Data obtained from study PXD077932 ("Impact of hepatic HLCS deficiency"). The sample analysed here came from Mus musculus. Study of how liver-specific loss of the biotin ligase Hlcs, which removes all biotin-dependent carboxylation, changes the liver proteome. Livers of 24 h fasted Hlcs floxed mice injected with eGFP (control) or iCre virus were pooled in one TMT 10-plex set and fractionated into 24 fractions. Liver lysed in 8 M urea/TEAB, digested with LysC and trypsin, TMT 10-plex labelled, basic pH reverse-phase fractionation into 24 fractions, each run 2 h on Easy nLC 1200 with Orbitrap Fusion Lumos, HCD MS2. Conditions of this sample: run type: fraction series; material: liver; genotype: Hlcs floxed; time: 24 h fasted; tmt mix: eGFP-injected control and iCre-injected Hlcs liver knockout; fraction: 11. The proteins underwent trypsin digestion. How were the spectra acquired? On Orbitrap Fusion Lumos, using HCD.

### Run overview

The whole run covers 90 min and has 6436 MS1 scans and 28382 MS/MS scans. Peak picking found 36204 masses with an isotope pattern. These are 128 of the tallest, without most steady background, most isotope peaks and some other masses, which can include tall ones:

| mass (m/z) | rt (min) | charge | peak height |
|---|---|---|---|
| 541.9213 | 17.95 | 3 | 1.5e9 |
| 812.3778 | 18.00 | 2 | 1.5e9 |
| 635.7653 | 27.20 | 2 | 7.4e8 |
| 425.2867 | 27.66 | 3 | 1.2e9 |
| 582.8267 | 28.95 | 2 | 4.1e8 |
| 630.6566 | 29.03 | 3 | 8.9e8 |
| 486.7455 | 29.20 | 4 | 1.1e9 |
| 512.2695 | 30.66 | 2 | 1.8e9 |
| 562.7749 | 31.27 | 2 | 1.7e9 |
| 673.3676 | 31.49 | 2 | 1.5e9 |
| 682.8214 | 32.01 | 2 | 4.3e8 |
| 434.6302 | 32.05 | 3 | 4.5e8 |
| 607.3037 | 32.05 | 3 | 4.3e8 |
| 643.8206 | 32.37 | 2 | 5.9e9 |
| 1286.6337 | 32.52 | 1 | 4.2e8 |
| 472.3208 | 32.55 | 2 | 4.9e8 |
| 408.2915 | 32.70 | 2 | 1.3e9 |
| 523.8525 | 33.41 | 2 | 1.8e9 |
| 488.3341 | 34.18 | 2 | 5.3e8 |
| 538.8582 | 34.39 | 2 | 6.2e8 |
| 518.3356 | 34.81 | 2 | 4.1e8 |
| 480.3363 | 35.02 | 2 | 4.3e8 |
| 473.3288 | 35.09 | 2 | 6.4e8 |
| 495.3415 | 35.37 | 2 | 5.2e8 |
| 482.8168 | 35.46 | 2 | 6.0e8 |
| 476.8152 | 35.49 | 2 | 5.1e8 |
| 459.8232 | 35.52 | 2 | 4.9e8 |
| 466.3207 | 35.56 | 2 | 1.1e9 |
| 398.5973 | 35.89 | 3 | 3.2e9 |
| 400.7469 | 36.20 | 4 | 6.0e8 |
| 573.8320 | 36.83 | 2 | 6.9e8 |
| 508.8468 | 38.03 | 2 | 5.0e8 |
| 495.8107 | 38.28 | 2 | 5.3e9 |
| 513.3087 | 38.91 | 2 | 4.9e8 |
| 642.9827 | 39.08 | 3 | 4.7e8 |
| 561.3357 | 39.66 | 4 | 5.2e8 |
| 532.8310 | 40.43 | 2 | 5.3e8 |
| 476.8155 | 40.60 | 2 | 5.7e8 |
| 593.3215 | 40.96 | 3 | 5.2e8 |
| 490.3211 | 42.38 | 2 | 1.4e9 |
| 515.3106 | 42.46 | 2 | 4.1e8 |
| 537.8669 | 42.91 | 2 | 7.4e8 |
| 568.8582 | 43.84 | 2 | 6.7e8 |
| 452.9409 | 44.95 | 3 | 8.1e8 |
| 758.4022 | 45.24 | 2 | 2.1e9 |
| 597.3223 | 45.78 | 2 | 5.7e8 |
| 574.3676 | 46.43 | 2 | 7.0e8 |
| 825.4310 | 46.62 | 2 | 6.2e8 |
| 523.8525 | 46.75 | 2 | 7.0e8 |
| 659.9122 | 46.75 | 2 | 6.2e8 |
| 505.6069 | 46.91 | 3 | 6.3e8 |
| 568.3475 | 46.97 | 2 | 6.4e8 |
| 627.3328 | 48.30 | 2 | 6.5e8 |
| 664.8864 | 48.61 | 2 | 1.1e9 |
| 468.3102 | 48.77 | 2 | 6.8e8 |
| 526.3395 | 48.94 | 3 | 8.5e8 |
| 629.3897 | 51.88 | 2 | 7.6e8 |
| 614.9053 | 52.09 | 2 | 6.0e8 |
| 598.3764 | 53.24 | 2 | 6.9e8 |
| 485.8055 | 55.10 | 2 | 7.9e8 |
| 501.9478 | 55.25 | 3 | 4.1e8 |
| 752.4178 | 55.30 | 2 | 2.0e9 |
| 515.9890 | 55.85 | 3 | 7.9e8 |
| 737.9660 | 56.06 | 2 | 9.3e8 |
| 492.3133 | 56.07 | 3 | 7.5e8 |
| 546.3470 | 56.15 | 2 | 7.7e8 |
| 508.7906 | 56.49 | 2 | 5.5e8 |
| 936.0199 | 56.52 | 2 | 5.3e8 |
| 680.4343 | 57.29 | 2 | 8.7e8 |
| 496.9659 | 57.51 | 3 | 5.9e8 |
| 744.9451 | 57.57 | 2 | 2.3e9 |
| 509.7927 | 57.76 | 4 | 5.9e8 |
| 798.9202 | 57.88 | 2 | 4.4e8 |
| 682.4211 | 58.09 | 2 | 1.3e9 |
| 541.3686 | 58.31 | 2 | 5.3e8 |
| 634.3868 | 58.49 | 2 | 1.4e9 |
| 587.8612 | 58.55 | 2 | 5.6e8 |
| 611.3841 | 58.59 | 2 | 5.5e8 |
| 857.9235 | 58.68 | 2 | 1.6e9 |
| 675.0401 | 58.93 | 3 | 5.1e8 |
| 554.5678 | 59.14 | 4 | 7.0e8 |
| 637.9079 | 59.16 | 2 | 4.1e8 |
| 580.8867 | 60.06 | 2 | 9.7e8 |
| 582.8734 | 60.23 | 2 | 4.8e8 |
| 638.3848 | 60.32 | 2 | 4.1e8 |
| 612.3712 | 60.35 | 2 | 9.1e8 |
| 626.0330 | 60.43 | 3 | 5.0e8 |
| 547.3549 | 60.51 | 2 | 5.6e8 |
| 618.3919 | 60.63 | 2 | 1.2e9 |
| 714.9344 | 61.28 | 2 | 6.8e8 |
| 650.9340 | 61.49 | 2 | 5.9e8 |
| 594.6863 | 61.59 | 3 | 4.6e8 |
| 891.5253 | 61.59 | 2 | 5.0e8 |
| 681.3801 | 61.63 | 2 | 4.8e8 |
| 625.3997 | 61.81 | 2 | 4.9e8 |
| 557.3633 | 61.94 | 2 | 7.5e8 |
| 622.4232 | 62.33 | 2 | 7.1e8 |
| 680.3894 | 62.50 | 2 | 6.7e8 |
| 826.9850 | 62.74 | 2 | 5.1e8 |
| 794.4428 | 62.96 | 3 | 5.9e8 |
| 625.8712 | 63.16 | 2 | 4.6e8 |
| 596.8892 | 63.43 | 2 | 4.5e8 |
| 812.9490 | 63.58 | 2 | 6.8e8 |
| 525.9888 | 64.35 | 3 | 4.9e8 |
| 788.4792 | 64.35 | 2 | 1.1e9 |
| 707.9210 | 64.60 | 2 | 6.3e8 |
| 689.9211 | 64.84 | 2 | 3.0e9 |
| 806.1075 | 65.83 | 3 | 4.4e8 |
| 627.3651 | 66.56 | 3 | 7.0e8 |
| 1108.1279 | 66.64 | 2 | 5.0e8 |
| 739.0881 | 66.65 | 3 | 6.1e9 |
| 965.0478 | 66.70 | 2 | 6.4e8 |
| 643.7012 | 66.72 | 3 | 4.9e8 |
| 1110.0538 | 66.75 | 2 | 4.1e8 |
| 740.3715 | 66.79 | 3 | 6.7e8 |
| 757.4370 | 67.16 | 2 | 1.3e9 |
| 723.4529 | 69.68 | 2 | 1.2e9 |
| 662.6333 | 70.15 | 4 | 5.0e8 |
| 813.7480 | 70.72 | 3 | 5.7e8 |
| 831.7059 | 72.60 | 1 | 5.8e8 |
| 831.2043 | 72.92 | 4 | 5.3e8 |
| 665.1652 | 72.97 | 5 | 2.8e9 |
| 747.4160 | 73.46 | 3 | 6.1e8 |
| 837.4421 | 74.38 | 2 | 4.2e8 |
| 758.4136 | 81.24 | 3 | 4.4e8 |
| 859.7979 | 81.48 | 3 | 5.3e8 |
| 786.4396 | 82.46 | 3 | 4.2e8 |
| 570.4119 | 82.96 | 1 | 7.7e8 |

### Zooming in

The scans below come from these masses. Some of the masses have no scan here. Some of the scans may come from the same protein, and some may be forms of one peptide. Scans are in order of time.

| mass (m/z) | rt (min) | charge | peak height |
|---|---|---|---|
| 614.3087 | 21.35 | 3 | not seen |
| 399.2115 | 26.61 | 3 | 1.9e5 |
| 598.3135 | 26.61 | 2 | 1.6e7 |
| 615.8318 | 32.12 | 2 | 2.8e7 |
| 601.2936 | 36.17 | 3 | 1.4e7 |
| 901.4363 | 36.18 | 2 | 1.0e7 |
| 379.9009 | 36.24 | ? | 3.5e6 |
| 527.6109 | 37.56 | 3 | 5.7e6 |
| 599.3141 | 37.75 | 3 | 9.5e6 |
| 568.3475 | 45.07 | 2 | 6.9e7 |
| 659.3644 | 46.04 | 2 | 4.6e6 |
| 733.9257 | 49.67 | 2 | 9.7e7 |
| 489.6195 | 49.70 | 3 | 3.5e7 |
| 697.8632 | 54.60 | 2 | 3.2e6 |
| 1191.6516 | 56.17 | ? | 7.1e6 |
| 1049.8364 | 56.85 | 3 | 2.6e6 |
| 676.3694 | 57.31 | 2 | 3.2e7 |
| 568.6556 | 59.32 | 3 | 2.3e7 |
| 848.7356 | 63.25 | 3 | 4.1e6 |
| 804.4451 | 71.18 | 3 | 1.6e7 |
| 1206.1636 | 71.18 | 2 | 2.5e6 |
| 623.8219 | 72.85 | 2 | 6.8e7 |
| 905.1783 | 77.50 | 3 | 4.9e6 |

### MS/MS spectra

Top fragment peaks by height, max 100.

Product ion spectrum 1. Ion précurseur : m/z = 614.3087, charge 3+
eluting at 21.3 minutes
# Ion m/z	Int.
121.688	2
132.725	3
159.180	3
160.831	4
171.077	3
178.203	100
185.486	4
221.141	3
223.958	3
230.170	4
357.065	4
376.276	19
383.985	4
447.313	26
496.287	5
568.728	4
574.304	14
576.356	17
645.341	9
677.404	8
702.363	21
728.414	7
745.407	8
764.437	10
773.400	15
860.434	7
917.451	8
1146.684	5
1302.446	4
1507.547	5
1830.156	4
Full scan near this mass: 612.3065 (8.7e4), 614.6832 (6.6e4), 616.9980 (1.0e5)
Fragment annotation: 447.31 y2, 702.36 b5, 376.28 y1, 576.36 y3, 773.40 b6, 574.30 b3, 764.44 y5, 645.34 b4, 917.45 b8, 677.40 y4, 745.41 a6, 860.43 b7, 230.17 intact tag
Peptide call: (+229.16)-SQEAGASGC(+57.02)STEAK(+229.16) (prob. 99%)

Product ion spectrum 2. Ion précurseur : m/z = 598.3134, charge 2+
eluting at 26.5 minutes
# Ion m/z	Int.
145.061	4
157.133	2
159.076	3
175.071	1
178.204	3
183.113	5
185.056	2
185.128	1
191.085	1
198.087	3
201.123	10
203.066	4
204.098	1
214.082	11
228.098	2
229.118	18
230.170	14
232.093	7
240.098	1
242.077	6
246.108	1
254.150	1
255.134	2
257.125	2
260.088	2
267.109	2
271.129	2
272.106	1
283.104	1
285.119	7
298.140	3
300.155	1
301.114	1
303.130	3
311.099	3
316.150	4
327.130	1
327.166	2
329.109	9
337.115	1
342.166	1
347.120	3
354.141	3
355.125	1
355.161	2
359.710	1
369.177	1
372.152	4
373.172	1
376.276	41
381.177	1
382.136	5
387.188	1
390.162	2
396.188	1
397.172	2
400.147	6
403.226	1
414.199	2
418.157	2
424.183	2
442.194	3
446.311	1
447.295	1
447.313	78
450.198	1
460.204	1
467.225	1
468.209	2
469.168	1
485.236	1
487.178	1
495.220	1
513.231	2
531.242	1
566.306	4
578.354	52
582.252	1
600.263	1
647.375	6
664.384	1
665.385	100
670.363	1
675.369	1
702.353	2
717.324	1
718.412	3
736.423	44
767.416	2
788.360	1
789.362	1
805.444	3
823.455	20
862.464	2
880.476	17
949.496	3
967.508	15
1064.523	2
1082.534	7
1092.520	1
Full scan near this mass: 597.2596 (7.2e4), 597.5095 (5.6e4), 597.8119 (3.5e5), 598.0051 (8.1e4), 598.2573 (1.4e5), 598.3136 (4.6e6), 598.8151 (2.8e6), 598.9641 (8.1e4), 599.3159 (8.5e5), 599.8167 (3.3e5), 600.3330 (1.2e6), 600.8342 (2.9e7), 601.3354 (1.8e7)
Fragment annotation: 665.39 y4, 447.31 y2, 578.35 y3, 736.42 y5, 376.28 y1, 823.46 y6, 229.12 b2, 880.48 y7, 967.51 y8, 230.17 intact tag, 214.08 internal SGS-18, 201.12 a2, 232.09 internal SGS, 1082.53 y9, 242.08 internal DSG-18, 647.38 y4-18, 203.07 internal DS, 145.06 internal SG, 316.15 b3, 718.41 y5-18, 347.12 internal DSGS, 805.44 y6-18, 298.14 b3-18, 303.13 internal SGSA, 949.50 y8-18, 442.19 b5-18, 159.08 internal SA, 862.46 y7-18, 355.16 b4-18, 185.06 internal DS-18, 1064.52 y9-18, 260.09 internal DSG, 228.10 internal SAS-18, 513.23 b6-18, 600.26 b7-18, 373.17 b4, 246.11 internal SAS, 460.20 b5, 175.07 internal DS-28, 531.24 b6, 359.71 y5-18(2+), 403.23 y6-18(2+)
Peptide call: LDSGSASMAK(+229.16) (prob. 99%)

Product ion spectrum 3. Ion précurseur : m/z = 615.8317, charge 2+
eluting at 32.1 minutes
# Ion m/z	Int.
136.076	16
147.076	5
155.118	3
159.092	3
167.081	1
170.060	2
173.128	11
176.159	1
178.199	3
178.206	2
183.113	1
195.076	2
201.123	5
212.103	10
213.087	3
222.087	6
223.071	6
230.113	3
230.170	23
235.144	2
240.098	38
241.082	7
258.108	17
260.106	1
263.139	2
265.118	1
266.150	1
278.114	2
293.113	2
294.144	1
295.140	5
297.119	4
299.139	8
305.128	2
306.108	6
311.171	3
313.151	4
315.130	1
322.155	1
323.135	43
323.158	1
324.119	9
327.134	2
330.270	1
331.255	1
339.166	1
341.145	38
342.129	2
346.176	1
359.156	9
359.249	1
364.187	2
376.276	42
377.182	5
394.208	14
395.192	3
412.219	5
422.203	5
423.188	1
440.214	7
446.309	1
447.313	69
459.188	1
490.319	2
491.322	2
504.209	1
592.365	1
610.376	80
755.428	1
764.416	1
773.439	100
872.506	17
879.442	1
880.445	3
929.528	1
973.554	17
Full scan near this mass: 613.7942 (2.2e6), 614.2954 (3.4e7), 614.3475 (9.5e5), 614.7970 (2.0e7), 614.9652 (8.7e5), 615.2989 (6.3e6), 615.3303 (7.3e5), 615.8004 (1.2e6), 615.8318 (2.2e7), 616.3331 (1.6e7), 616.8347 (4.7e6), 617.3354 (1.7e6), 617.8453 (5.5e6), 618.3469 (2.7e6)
Fragment annotation: 773.44 y4, 610.38 y3, 447.31 y2, 376.28 y1, 341.15 b3-18, 240.10 b2-18, 230.17 intact tag, 258.11 b2, 872.51 y5, 973.55 y6, 136.08 Y immonium, 173.13 internal TV-28, 359.16 b3, 299.14 internal YY-28, 440.21 b4-18, 241.08 b2-17, 201.12 internal TV, 230.11 a2, 327.13 internal YY, 235.14 internal VY-28, 342.13 b3-17, 364.19 internal TVY, 263.14 internal VY, 755.43 y4-18, 183.11 internal TV-18, 359.25 y1-17, 592.37 y3-18, 346.18 internal TVY-18
Peptide call: EQTVYYAK(+229.16) (prob. 99%)

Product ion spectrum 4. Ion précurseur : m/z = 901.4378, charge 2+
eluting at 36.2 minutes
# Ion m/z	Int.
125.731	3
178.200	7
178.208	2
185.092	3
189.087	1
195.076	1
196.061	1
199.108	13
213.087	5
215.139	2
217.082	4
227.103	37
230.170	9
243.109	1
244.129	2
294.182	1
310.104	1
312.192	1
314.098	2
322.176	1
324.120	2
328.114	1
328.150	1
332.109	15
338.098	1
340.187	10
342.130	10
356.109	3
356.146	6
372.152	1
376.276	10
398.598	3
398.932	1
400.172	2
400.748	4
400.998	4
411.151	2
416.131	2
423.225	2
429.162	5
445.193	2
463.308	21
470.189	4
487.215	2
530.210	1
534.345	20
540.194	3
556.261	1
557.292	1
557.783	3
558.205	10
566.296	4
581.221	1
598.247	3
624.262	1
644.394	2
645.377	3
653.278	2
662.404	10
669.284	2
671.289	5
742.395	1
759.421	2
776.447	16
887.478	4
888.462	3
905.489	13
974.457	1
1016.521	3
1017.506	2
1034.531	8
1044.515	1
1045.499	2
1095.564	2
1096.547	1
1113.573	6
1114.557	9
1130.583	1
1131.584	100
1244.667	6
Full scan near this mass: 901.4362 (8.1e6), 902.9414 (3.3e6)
Fragment annotation: 1131.58 y8, 227.10 internal PE, 463.31 y2, 534.35 y3, 776.45 y5, 332.11 b3, 905.49 y6, 199.11 internal PE-28, 342.13 internal DPE, 376.28 y1, 558.21 b5, 340.19 internal PEL, 662.40 y4, 230.17 intact tag, 1114.56 y8-17, 1034.53 y7, 1244.67 y9, 356.15 internal PEE, 1113.57 y8-18, 429.16 b4, 213.09 internal DP, 671.29 b6, 566.30 y8(2+), 470.19 internal PEEN, 887.48 y6-18, 217.08 b2, 645.38 y4-17, 540.19 b5-18, 185.09 internal DP-28, 598.25 internal PEENQ, 1016.52 y7-18, 888.46 y6-17, 557.78 y8-17(2+), 759.42 y5-17, 411.15 b4-18, 653.28 b6-18, 1017.51 y7-17, 324.12 internal DPE-18, 314.10 b3-18, 644.39 y4-18, 669.28 internal PEENQA, 243.11 internal NQ, 328.11 internal DDP, 530.21 a5, 322.18 internal PEL-18, 557.29 y8-18(2+), 372.15 internal ENQ, 189.09 a2
Peptide call: TDDPELPEENQASK(+229.16) (prob. 99%)

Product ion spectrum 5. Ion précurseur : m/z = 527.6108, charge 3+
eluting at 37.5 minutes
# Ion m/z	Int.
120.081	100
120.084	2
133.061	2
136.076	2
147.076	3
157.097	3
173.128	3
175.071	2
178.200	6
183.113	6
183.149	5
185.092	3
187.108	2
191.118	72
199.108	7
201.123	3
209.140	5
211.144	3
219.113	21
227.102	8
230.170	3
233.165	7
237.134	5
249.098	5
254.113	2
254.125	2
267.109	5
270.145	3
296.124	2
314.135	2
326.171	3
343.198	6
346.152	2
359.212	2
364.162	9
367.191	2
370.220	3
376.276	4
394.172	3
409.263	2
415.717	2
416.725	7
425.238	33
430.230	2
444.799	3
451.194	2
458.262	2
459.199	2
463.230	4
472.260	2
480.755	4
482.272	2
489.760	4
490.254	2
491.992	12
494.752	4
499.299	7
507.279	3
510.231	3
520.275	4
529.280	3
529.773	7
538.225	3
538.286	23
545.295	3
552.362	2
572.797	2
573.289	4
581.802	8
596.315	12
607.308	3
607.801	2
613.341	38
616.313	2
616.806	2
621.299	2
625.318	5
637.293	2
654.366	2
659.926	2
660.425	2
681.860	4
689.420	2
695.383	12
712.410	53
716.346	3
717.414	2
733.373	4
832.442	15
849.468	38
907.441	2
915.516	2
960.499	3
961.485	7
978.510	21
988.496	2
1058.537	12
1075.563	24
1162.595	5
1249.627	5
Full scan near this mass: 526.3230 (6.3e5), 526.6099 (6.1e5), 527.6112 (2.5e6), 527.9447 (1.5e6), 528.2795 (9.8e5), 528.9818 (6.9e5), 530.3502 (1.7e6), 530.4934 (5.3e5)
Fragment annotation: -
Peptide call: unidentified

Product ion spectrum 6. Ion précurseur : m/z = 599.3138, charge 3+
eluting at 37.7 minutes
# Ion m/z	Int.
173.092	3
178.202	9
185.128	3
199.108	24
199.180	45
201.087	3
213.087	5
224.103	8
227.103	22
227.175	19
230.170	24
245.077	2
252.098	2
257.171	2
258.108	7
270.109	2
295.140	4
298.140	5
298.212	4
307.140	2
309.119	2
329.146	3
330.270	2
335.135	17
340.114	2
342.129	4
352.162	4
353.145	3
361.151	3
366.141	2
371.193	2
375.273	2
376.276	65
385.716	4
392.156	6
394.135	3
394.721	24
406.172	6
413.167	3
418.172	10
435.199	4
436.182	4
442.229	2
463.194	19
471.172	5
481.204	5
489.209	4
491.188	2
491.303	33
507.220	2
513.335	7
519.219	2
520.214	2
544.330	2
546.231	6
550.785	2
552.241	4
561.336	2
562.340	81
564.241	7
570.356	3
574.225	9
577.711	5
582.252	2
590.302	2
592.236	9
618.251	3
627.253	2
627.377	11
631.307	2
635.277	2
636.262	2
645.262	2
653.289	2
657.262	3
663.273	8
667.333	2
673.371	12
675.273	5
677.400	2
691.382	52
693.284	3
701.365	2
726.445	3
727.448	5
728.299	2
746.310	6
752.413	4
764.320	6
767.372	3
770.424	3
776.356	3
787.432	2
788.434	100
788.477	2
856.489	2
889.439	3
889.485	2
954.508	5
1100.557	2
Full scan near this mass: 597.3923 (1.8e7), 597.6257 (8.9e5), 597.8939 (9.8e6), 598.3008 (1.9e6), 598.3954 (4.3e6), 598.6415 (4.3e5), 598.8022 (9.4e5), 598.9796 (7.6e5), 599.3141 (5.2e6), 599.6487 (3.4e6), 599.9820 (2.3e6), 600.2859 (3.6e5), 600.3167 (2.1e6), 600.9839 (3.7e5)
Fragment annotation: -
Peptide call: unassigned

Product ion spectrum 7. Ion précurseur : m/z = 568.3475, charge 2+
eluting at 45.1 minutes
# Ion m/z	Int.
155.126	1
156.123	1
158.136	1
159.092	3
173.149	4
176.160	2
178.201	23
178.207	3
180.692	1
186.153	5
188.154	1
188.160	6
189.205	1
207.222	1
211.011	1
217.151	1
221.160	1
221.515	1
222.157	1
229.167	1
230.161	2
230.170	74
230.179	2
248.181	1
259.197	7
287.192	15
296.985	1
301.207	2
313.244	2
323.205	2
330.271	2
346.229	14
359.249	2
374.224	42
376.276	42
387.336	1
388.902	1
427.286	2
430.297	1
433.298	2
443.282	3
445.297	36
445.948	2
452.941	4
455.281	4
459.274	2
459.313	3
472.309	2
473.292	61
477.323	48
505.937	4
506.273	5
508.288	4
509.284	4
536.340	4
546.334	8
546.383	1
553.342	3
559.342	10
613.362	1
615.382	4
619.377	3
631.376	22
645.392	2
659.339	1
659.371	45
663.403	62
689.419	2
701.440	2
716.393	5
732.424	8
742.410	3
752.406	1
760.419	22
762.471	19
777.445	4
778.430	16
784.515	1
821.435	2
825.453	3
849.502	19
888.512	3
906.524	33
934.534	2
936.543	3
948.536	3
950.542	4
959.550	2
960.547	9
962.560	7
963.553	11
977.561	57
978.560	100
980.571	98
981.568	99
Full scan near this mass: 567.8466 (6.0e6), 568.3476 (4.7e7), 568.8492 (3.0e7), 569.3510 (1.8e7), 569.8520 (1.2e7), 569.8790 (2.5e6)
Fragment annotation: -
Peptide call: not identified

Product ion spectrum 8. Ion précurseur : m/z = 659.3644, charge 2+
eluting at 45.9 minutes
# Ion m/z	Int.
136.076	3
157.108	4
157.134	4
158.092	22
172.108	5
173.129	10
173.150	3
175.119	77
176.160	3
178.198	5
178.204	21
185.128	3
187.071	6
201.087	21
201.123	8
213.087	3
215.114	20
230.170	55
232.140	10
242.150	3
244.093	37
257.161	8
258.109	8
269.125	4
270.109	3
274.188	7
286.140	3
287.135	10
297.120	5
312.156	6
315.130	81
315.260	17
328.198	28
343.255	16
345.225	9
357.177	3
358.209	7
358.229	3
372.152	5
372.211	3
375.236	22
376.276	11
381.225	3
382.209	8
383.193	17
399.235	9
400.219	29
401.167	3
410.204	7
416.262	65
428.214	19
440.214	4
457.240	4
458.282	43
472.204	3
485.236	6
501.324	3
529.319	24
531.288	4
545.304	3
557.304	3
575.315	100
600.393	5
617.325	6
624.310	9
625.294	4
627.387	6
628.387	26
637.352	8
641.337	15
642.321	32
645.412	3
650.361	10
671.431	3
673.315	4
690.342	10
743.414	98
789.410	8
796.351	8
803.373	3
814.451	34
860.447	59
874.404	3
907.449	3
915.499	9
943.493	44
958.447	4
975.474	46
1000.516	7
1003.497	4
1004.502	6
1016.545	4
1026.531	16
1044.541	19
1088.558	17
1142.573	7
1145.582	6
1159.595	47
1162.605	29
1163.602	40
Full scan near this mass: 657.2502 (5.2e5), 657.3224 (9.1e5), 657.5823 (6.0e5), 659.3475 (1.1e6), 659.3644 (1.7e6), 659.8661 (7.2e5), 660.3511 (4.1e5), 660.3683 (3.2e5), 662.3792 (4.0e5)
Fragment annotation: 575.32 y5, 743.41 b5, 175.12 y1, 860.45 y8, 230.17 intact tag, 975.47 y9, 943.49 b7, 458.28 b2, 814.45 b6, 628.39 b4, 529.32 b3, 375.24 y3, 158.09 y1-17, 201.09 internal AE, 1044.54 b8, 315.26 a1, 1026.53 b8-18, 343.26 b1, 173.13 internal TV-28, 650.36 parent-18(2+), 690.34 y6, 915.50 a7, 257.16 y2-17, 201.12 internal TV, 789.41 y7, 274.19 y2, 358.21 y3-17, 187.07 internal DA, 600.39 a4, 1016.55 a8, 958.45 y9-17, 157.11 y1-18, 673.32 y6-17, 286.14 internal DAV, 501.32 a3, 357.18 internal AVDA, 557.30 y5-18, 401.17 internal DAVD
Peptide call: (+229.16)-IDAVDAETVR (prob. 99%)

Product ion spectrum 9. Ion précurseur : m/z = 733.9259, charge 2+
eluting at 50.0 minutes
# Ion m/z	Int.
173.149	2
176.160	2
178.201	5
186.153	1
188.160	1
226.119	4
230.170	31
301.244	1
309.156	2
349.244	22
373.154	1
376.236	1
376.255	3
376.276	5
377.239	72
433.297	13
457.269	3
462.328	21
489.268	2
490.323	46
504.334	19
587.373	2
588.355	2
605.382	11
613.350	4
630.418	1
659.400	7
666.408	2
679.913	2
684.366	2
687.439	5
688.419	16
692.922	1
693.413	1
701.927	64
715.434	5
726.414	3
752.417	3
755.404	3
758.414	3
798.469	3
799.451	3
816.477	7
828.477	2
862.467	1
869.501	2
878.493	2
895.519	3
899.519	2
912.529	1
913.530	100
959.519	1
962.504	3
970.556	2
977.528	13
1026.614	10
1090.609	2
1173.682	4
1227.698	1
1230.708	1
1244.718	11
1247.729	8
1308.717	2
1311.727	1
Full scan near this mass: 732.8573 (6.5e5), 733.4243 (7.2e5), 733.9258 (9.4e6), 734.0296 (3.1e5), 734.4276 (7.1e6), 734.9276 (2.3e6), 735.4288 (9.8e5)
Fragment annotation: 913.53 y7-64, 377.24 b1, 701.93 parent-64(2+), 490.32 b2, 230.17 intact tag, 349.24 a1, 462.33 a2, 504.33 y3, 688.42 y5-64, 977.53 y7, 433.30 y2, 605.38 y4, 1026.61 y8-64, 816.48 y6-64, 376.28 y1, 687.44 a4, 715.43 b4, 226.12 internal PQ, 798.47 b5-64, 752.42 y5, 457.27 y7-64(2+), 588.36 y4-17, 587.37 b3, 899.52 b6-64, 970.56 b7-64, 489.27 y7(2+), 1090.61 y8, 373.15 internal PQM(+15.99), 959.52 y7-18, 862.47 b5
Peptide call: (+229.16)-FIPQM(+15.99)TAGK(+229.16) (prob. 99%)

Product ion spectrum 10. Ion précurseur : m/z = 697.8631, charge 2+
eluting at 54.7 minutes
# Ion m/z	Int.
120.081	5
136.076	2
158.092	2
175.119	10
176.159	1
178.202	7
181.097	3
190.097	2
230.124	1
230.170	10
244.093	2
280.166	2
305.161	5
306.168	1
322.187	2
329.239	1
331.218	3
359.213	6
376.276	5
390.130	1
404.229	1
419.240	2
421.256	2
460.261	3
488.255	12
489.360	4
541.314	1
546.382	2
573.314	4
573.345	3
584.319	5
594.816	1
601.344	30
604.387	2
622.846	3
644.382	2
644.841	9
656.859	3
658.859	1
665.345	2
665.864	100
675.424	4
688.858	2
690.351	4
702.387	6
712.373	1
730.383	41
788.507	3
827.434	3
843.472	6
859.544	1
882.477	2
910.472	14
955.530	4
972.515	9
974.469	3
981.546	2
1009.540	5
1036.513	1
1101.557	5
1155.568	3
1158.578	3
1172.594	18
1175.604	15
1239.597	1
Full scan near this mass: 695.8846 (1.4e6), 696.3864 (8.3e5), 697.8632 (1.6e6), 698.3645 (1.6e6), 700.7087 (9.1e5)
Fragment annotation: 665.86 parent-64(2+), 730.38 b4, 601.34 b3, 910.47 b6-64, 488.26 b2, 230.17 intact tag, 175.12 y1, 972.52 y8-64, 843.47 y7-64, 702.39 a4, 359.21 b1, 1009.54 b7-64, 305.16 y2-17, 120.08 F immonium, 827.43 b5, 573.35 a3, 460.26 a2, 974.47 b6, 331.22 a1, 322.19 y2, 665.35 y5, 158.09 y1-17, 421.26 y3, 688.86 parent-18(2+), 712.37 b4-18, 404.23 y3-17, 1036.51 y8
Peptide call: (+229.16)-EELEPM(+15.99)VFR (prob. 99%)

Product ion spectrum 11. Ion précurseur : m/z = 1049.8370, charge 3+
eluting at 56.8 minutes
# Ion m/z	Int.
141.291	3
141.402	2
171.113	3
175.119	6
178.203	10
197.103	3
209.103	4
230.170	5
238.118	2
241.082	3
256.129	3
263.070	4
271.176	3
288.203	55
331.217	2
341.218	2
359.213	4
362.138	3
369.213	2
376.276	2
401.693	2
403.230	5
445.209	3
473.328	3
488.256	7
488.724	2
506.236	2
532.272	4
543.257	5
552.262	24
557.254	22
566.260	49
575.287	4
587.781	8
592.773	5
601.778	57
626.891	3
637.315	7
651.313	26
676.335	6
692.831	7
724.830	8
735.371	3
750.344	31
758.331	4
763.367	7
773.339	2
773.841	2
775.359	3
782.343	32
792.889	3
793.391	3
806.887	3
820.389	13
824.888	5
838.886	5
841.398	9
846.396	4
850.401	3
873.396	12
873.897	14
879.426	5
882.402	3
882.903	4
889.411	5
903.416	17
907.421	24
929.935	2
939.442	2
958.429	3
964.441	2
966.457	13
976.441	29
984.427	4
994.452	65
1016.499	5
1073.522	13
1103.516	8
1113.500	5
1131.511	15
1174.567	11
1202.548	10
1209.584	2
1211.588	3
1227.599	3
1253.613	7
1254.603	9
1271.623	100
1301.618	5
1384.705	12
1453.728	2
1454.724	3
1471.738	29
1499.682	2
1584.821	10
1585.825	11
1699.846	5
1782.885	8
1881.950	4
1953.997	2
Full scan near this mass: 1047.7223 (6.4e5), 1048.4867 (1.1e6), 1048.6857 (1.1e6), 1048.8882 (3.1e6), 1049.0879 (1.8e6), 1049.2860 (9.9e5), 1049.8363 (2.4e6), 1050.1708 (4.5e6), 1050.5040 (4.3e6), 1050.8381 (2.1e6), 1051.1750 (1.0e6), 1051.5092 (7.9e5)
Fragment annotation: 1271.62 y12, 994.45 b8, 601.78 b10(2+), 288.20 y2, 566.26 b9(2+), 782.34 b13(2+), 976.44 b8-18, 1471.74 y14, 651.31 b11(2+), 907.42 b7, 557.25 b9-18(2+), 903.42 y8, 1131.51 b9, 873.90 b15-18(2+) isotope, 1073.52 y10, 966.46 a8, 820.39 b6, 873.40 b15-18(2+), 1384.71 y13, 1174.57 y11, 1585.83 y15 isotope, 1202.55 b10, 1584.82 y15, 1254.60 y12-17, 724.83 b12(2+), 1103.52 a9, 1782.89 y17-64, 763.37 b5, 1253.61 y12-18, 488.26 b2, 175.12 y1, 676.34 b4, 889.41 b7-18, 879.43 a7, 1301.62 b11, 592.77 b10-18(2+), 230.17 intact tag, 1699.85 y16, 838.89 b14(2+), 1113.50 b9-18, 403.23 y3, 1016.50 y9, 846.40 y7, 882.90 b15(2+) isotope, 263.07 internal M(+15.99)D, 359.21 b1, 209.10 internal HA, 532.27 y4, 575.29 b3, 1881.95 y18-64, 758.33 y6-17, 882.40 b15(2+), 256.13 internal PTG, 775.36 y6, 1454.72 y14-17, 362.14 internal VM(+15.99)D, 171.11 internal AV, 271.18 y2-17, 735.37 a5, 929.94 b16-18(2+), 773.84 b13-18(2+) isotope, 238.12 internal PTG-18, 369.21 internal LPTG, 1499.68 b13-64, 773.34 b13-18(2+), 1453.73 y14-18, 331.22 a1
Peptide call: (+229.16)-EESTSGSSHAVM(+15.99)DISLPTGIGANEEDLR (prob. 99%)

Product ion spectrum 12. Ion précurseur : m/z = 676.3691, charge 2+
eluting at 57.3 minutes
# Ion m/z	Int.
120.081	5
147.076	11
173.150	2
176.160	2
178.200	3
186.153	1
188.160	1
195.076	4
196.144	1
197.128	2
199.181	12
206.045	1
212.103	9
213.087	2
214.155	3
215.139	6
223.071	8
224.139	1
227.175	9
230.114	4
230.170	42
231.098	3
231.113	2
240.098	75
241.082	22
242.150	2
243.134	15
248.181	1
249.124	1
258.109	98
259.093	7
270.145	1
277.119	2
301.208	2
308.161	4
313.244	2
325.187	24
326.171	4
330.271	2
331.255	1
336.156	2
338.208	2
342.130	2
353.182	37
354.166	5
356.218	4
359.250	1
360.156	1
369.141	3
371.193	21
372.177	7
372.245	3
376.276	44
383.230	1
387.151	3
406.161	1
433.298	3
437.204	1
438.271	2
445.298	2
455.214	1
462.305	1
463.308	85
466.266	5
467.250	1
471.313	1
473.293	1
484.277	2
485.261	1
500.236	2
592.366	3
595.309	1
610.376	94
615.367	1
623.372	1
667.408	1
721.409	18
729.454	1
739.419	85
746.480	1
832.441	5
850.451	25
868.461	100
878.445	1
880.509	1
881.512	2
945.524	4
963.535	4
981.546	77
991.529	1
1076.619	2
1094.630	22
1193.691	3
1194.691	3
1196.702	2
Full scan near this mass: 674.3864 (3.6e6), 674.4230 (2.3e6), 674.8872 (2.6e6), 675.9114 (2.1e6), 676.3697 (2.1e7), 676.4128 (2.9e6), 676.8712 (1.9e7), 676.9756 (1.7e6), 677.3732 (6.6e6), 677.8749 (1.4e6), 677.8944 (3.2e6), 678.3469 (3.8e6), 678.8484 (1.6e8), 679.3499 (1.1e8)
Fragment annotation: 868.46 y5, 258.11 b2, 610.38 y3, 463.31 y2, 739.42 y4, 981.55 y6, 240.10 b2-18, 376.28 y1, 230.17 intact tag, 353.18 b3-18, 850.45 y5-18, 241.08 b2-17, 1094.63 y7, 371.19 b3, 721.41 y4-18, 243.13 internal LE, 199.18 internal IL-28, 227.18 internal IL, 259.09 internal EE, 372.18 internal LEE, 215.14 internal LE-28, 354.17 b3-17, 466.27 b4-18, 120.08 F immonium, 963.54 y6-18, 356.22 internal ILE, 230.11 a2, 214.16 internal QI-28, 592.37 y3-18, 231.10 internal EE-28, 445.30 y2-18, 242.15 internal QI, 277.12 internal EF, 1076.62 y7-18, 484.28 b4, 338.21 internal ILE-18, 249.12 internal EF-28, 406.16 internal EEF, 359.25 y1-17, 595.31 b5-18, 485.26 internal ILEE, 467.25 b4-17
Peptide call: EQILEEFSK(+229.16) (prob. 99%)

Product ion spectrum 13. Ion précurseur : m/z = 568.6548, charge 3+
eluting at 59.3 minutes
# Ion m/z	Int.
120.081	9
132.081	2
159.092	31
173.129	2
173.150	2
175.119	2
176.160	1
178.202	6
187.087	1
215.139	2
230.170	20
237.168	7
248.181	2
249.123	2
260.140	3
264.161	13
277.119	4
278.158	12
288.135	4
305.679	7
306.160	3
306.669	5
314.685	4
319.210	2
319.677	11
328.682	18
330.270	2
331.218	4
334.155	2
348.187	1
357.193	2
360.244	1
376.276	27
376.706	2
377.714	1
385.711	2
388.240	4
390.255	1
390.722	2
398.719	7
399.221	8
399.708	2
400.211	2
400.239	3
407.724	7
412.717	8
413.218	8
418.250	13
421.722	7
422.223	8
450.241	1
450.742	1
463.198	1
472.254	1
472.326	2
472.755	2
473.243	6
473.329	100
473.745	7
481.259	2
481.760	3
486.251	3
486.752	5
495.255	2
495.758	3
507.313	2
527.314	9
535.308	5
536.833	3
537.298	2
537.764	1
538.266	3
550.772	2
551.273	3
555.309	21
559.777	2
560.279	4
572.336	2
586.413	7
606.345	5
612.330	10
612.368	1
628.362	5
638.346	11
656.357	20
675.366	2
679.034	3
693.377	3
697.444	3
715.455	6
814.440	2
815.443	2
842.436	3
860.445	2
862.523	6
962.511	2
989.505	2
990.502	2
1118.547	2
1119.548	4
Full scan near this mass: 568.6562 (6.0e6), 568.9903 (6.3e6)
Fragment annotation: 473.33 y2, 159.09 W immonium, 376.28 y1, 555.31 b3, 656.36 b4, 230.17 intact tag, 328.68 b4(2+), 418.25 b2, 278.16 b3(2+), 638.35 b4-18, 319.68 b4-18(2+), 527.31 a3, 120.08 F immonium, 413.22 b5-18(2+) isotope, 422.22 b5(2+) isotope, 412.72 b5-18(2+), 421.72 b5(2+), 586.41 y3, 237.17 y2(2+), 715.46 y4, 862.52 y5, 628.36 a4, 277.12 internal FE, 288.14 internal TW, 331.22 b1, 260.14 internal TW-28, 400.24 b2-18, 697.44 y4-18, 306.16 internal WF-28, 842.44 b5, 486.25 b6-18(2+), 334.16 internal WF, 249.12 internal FE-28, 537.30 b3-18, 495.26 b6(2+), 559.78 b7(2+), 550.77 b7-18(2+), 1118.55 b7, 989.51 b6, 814.44 a5, 390.26 a2, 463.20 internal WFE
Peptide call: (+229.16)-TSHTWFEIPK(+229.16) (prob. 99%)

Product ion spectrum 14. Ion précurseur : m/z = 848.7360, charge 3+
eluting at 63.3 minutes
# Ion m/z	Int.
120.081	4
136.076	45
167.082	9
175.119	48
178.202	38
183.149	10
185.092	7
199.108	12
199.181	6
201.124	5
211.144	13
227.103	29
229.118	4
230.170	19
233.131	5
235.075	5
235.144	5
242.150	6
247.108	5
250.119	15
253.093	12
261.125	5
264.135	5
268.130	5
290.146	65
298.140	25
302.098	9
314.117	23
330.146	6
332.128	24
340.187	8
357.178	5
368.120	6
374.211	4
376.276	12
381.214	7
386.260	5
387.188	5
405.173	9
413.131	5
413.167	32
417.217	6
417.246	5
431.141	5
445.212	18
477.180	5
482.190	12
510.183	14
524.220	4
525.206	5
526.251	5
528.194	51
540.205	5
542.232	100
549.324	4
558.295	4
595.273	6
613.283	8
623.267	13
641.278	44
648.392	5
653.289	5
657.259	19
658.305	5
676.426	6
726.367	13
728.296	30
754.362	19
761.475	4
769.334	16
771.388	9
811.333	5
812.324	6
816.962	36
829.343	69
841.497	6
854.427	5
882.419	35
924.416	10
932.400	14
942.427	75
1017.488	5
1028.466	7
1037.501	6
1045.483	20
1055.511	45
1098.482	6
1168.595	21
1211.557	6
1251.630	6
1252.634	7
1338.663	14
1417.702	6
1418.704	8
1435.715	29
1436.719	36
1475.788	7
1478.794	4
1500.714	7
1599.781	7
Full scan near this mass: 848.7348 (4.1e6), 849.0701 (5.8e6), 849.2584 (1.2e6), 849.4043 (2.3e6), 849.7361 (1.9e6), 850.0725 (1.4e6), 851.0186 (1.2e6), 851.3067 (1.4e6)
Fragment annotation: 542.23 y4, 942.43 y8, 829.34 y7, 290.15 y2, 528.19 internal PEADD, 175.12 y1, 136.08 Y immonium, 1055.51 y9, 641.28 b6, 1436.72 y13-64 isotope, 882.42 b8, 413.17 internal PEAD, 728.30 y6, 1435.72 y13-64, 227.10 internal PE, 298.14 internal PEA, 332.13 internal PSM(+15.99), 314.12 internal PSM(+15.99)-18, 1168.60 y10, 1045.48 b9, 657.26 y5, 754.36 b7, 445.21 internal PSM(+15.99)L, 1338.66 y12-64, 726.37 a7, 211.14 b2, 623.27 b6-18, 199.11 internal PE-28, 253.09 internal DH, 183.15 a2, 924.42 y8-18, 405.17 y3, 167.08 internal PS-18, 302.10 internal ADD, 613.28 a6, 340.19 b3, 185.09 internal PS, 1252.63 y11-64 isotope, 1028.47 b9-17, 1037.50 y9-18, 368.12 internal DHD, 812.32 y7-17, 1251.63 y11-64, 1211.56 b11-18, 242.15 internal IQ, 1017.49 a9, 526.25 b5, 431.14 internal EADD, 811.33 y7-18, 235.08 internal SM(+15.99), 357.18 internal DIQ, 854.43 a8, 201.12 internal DI-28, 525.21 y4-17, 261.13 internal YP, 233.13 internal YP-28, 374.21 internal M(+15.99)LL, 558.30 internal PSM(+15.99)LL, 524.22 y4-18, 229.12 internal DI
Peptide call: LPEADDIQYPSM(+15.99)LLLTADHDDR (prob. 98%)

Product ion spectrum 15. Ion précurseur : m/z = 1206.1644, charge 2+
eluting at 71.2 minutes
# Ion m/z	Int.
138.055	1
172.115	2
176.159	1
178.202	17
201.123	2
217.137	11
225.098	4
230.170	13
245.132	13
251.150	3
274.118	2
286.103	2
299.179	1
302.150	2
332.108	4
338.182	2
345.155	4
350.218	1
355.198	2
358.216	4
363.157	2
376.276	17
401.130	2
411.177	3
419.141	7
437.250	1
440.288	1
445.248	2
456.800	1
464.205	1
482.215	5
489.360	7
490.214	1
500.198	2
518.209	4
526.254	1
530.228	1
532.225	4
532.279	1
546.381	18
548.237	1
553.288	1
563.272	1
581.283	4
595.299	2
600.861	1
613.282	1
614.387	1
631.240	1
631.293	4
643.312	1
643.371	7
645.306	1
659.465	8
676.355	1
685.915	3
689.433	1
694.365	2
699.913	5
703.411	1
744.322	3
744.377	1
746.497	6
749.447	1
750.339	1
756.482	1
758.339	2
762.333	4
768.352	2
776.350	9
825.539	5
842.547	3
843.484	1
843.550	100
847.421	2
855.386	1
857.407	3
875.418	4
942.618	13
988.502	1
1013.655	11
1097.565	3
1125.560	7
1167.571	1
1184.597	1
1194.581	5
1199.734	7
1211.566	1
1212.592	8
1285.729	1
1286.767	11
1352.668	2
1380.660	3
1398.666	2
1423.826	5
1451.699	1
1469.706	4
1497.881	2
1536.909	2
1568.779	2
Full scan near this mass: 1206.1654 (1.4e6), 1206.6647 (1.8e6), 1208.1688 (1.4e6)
Fragment annotation: 843.55 y6, 546.38 y3, 376.28 y1, 942.62 y7, 230.17 intact tag, 245.13 b2, 1013.66 y8, 1286.77 y10, 217.14 a2, 776.35 b7, 659.47 y4, 1212.59 b11, 1199.73 y9, 419.14 internal SSED, 1125.56 b10, 489.36 y2, 746.50 y5, 1423.83 y11, 825.54 y6-18, 1194.58 b11-18, 482.22 internal HSWA, 358.22 b3, 345.16 internal SWA, 875.42 b8, 332.11 internal SED, 225.10 internal HS, 1469.71 b13, 1097.57 a10, 1380.66 b12-18, 251.15 internal LH, 857.41 b8-18, 411.18 internal HSW, 1398.67 b12, 201.12 internal IS, 355.20 internal AVPS, 445.25 b4, 1568.78 b14, 1536.91 y12, 274.12 internal SW, 758.34 b7-18, 338.18 internal LHS, 847.42 a8, 1184.60 a11, 532.28 b5, 988.50 b9, 643.31 b6-18, 437.25 internal VLHS, 350.22 internal VLH, 1451.70 b13-18, 703.41 y11-18(2+)
Peptide call: MLISSEDVLHSWAVPSLGLK(+229.16) (prob. 99%)

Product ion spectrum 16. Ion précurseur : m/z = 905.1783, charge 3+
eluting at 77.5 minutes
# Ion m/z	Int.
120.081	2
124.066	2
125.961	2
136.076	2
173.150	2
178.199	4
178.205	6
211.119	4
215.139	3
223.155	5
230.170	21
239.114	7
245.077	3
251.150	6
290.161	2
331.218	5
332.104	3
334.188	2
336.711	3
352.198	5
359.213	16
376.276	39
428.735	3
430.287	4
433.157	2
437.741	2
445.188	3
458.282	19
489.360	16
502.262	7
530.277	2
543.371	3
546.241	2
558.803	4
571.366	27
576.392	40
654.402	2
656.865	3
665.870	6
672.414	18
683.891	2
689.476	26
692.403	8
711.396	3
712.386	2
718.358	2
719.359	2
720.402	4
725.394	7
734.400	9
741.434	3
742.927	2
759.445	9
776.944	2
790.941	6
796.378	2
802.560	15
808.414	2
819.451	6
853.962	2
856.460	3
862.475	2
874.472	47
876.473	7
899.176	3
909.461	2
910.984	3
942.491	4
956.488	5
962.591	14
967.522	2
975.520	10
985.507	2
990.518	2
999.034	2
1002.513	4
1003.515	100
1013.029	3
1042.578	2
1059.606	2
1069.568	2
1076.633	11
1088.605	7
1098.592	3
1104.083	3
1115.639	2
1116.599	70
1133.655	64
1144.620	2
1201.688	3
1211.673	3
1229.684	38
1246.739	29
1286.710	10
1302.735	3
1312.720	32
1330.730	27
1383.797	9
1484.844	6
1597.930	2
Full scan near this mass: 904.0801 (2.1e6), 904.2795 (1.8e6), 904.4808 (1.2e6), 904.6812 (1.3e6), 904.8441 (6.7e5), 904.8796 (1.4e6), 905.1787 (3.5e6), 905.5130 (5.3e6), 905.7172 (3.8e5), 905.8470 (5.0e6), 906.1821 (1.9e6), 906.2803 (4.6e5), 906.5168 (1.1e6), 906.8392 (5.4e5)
Fragment annotation: 1003.52 b7, 1116.60 b8, 1133.66 y8, 874.47 b6, 576.39 y3, 376.28 y1, 1229.68 b9, 1312.72 b10-18, 1246.74 y9, 1330.73 b10, 571.37 b3, 689.48 y4, 230.17 intact tag, 458.28 b2, 672.41 b4, 359.21 b1, 489.36 y2, 802.56 y5, 962.59 y6, 1076.63 y7, 975.52 a7, 759.45 b5, 1383.80 y10, 734.40 b11(2+), 692.40 y10(2+), 725.39 b11-18(2+), 239.11 internal TH, 876.47 b14(2+), 1088.61 a8, 1484.84 y11, 790.94 b12(2+), 819.45 b13(2+), 251.15 internal HL, 223.16 internal HL-28, 956.49 b15(2+), 352.20 internal LTH, 331.22 a1, 430.29 a2, 211.12 internal TH-28, 445.19 internal LGNC(+57.02), 1104.08 b18-18(2+), 543.37 a3, 215.14 internal IT, 1098.59 b8-18, 245.08 internal DE, 741.43 b5-18, 1013.03 b16(2+), 1201.69 a9, 332.10 internal GNC(+57.02), 1211.67 b9-18, 1302.74 a10, 899.18 parent-18(3+), 856.46 b6-18, 985.51 b7-18, 1115.64 y8-18, 683.89 y10-17(2+), 1069.57 b17(2+), 1059.61 y7-17, 433.16 internal TSDE, 654.40 b4-18, 334.19 internal LTH-18, 1597.93 y12, 742.93 y11(2+)
Peptide call: (+229.16)-EVITSDELLTHLGNC(+57.02)LLSIK(+229.16) (prob. 99%)

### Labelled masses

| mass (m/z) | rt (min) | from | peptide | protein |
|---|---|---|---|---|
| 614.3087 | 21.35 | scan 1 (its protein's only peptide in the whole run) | (+229.16)-SQEAGASGC(+57.02)STEAK(+229.16) | Cep170 (rests on one peptide) |
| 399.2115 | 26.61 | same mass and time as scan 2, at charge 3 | LDSGSASMAK(+229.16) | Acadl |
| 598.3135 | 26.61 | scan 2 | LDSGSASMAK(+229.16) | Acadl |
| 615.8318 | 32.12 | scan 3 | EQTVYYAK(+229.16) | Pmpcb |
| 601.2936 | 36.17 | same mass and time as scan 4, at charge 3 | TDDPELPEENQASK(+229.16) | C5 |
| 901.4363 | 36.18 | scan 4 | TDDPELPEENQASK(+229.16) | C5 |
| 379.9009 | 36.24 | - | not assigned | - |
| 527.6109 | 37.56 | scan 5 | not assigned | - |
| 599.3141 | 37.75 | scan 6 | not assigned | - |
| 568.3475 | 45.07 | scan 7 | not assigned | - |
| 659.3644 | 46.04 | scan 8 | (+229.16)-IDAVDAETVR | Pmpcb |
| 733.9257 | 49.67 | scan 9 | (+229.16)-FIPQM(+15.99)TAGK(+229.16) | Acadl |
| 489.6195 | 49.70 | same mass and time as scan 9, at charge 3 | (+229.16)-FIPQM(+15.99)TAGK(+229.16) | Acadl |
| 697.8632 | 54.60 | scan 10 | (+229.16)-EELEPM(+15.99)VFR | Prep |
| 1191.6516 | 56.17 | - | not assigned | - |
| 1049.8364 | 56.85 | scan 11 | (+229.16)-EESTSGSSHAVM(+15.99)DISLPTGIGANEEDLR | C5 |
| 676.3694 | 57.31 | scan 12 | EQILEEFSK(+229.16) | Syncrip |
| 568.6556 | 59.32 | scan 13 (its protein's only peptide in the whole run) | (+229.16)-TSHTWFEIPK(+229.16) | Shpk (rests on one peptide) |
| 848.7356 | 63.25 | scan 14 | LPEADDIQYPSM(+15.99)LLLTADHDDR | Prep |
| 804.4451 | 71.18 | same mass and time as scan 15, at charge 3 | MLISSEDVLHSWAVPSLGLK(+229.16) | Mtco2 |
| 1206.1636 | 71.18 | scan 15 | MLISSEDVLHSWAVPSLGLK(+229.16) | Mtco2 |
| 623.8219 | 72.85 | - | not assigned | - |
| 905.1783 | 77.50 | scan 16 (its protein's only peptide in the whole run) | (+229.16)-EVITSDELLTHLGNC(+57.02)LLSIK(+229.16) | Mindy1 (rests on one peptide) |

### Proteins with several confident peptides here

- Scans 2 and 9: 2 peptides of Long-chain specific acyl-CoA dehydrogenase, mitochondrial (Acadl, P51174). These scans cover residues 157-165 and 360-369 of its 430 residues.
- Scans 3 and 8: 2 peptides of Mitochondrial-processing peptidase subunit beta (Pmpcb, Q9CXT8). These scans cover residues 137-144 and 442-451 of its 489 residues.
- Scans 4 and 11: 2 peptides of Complement C5 (C5, P06684). These scans cover residues 437-450 and 1417-1444 of its 1680 residues.
- Scans 10 and 14: 2 peptides of Prolyl endopeptidase (Prep, Q9QUR6). These scans cover residues 415-423 and 622-643 of its 710 residues.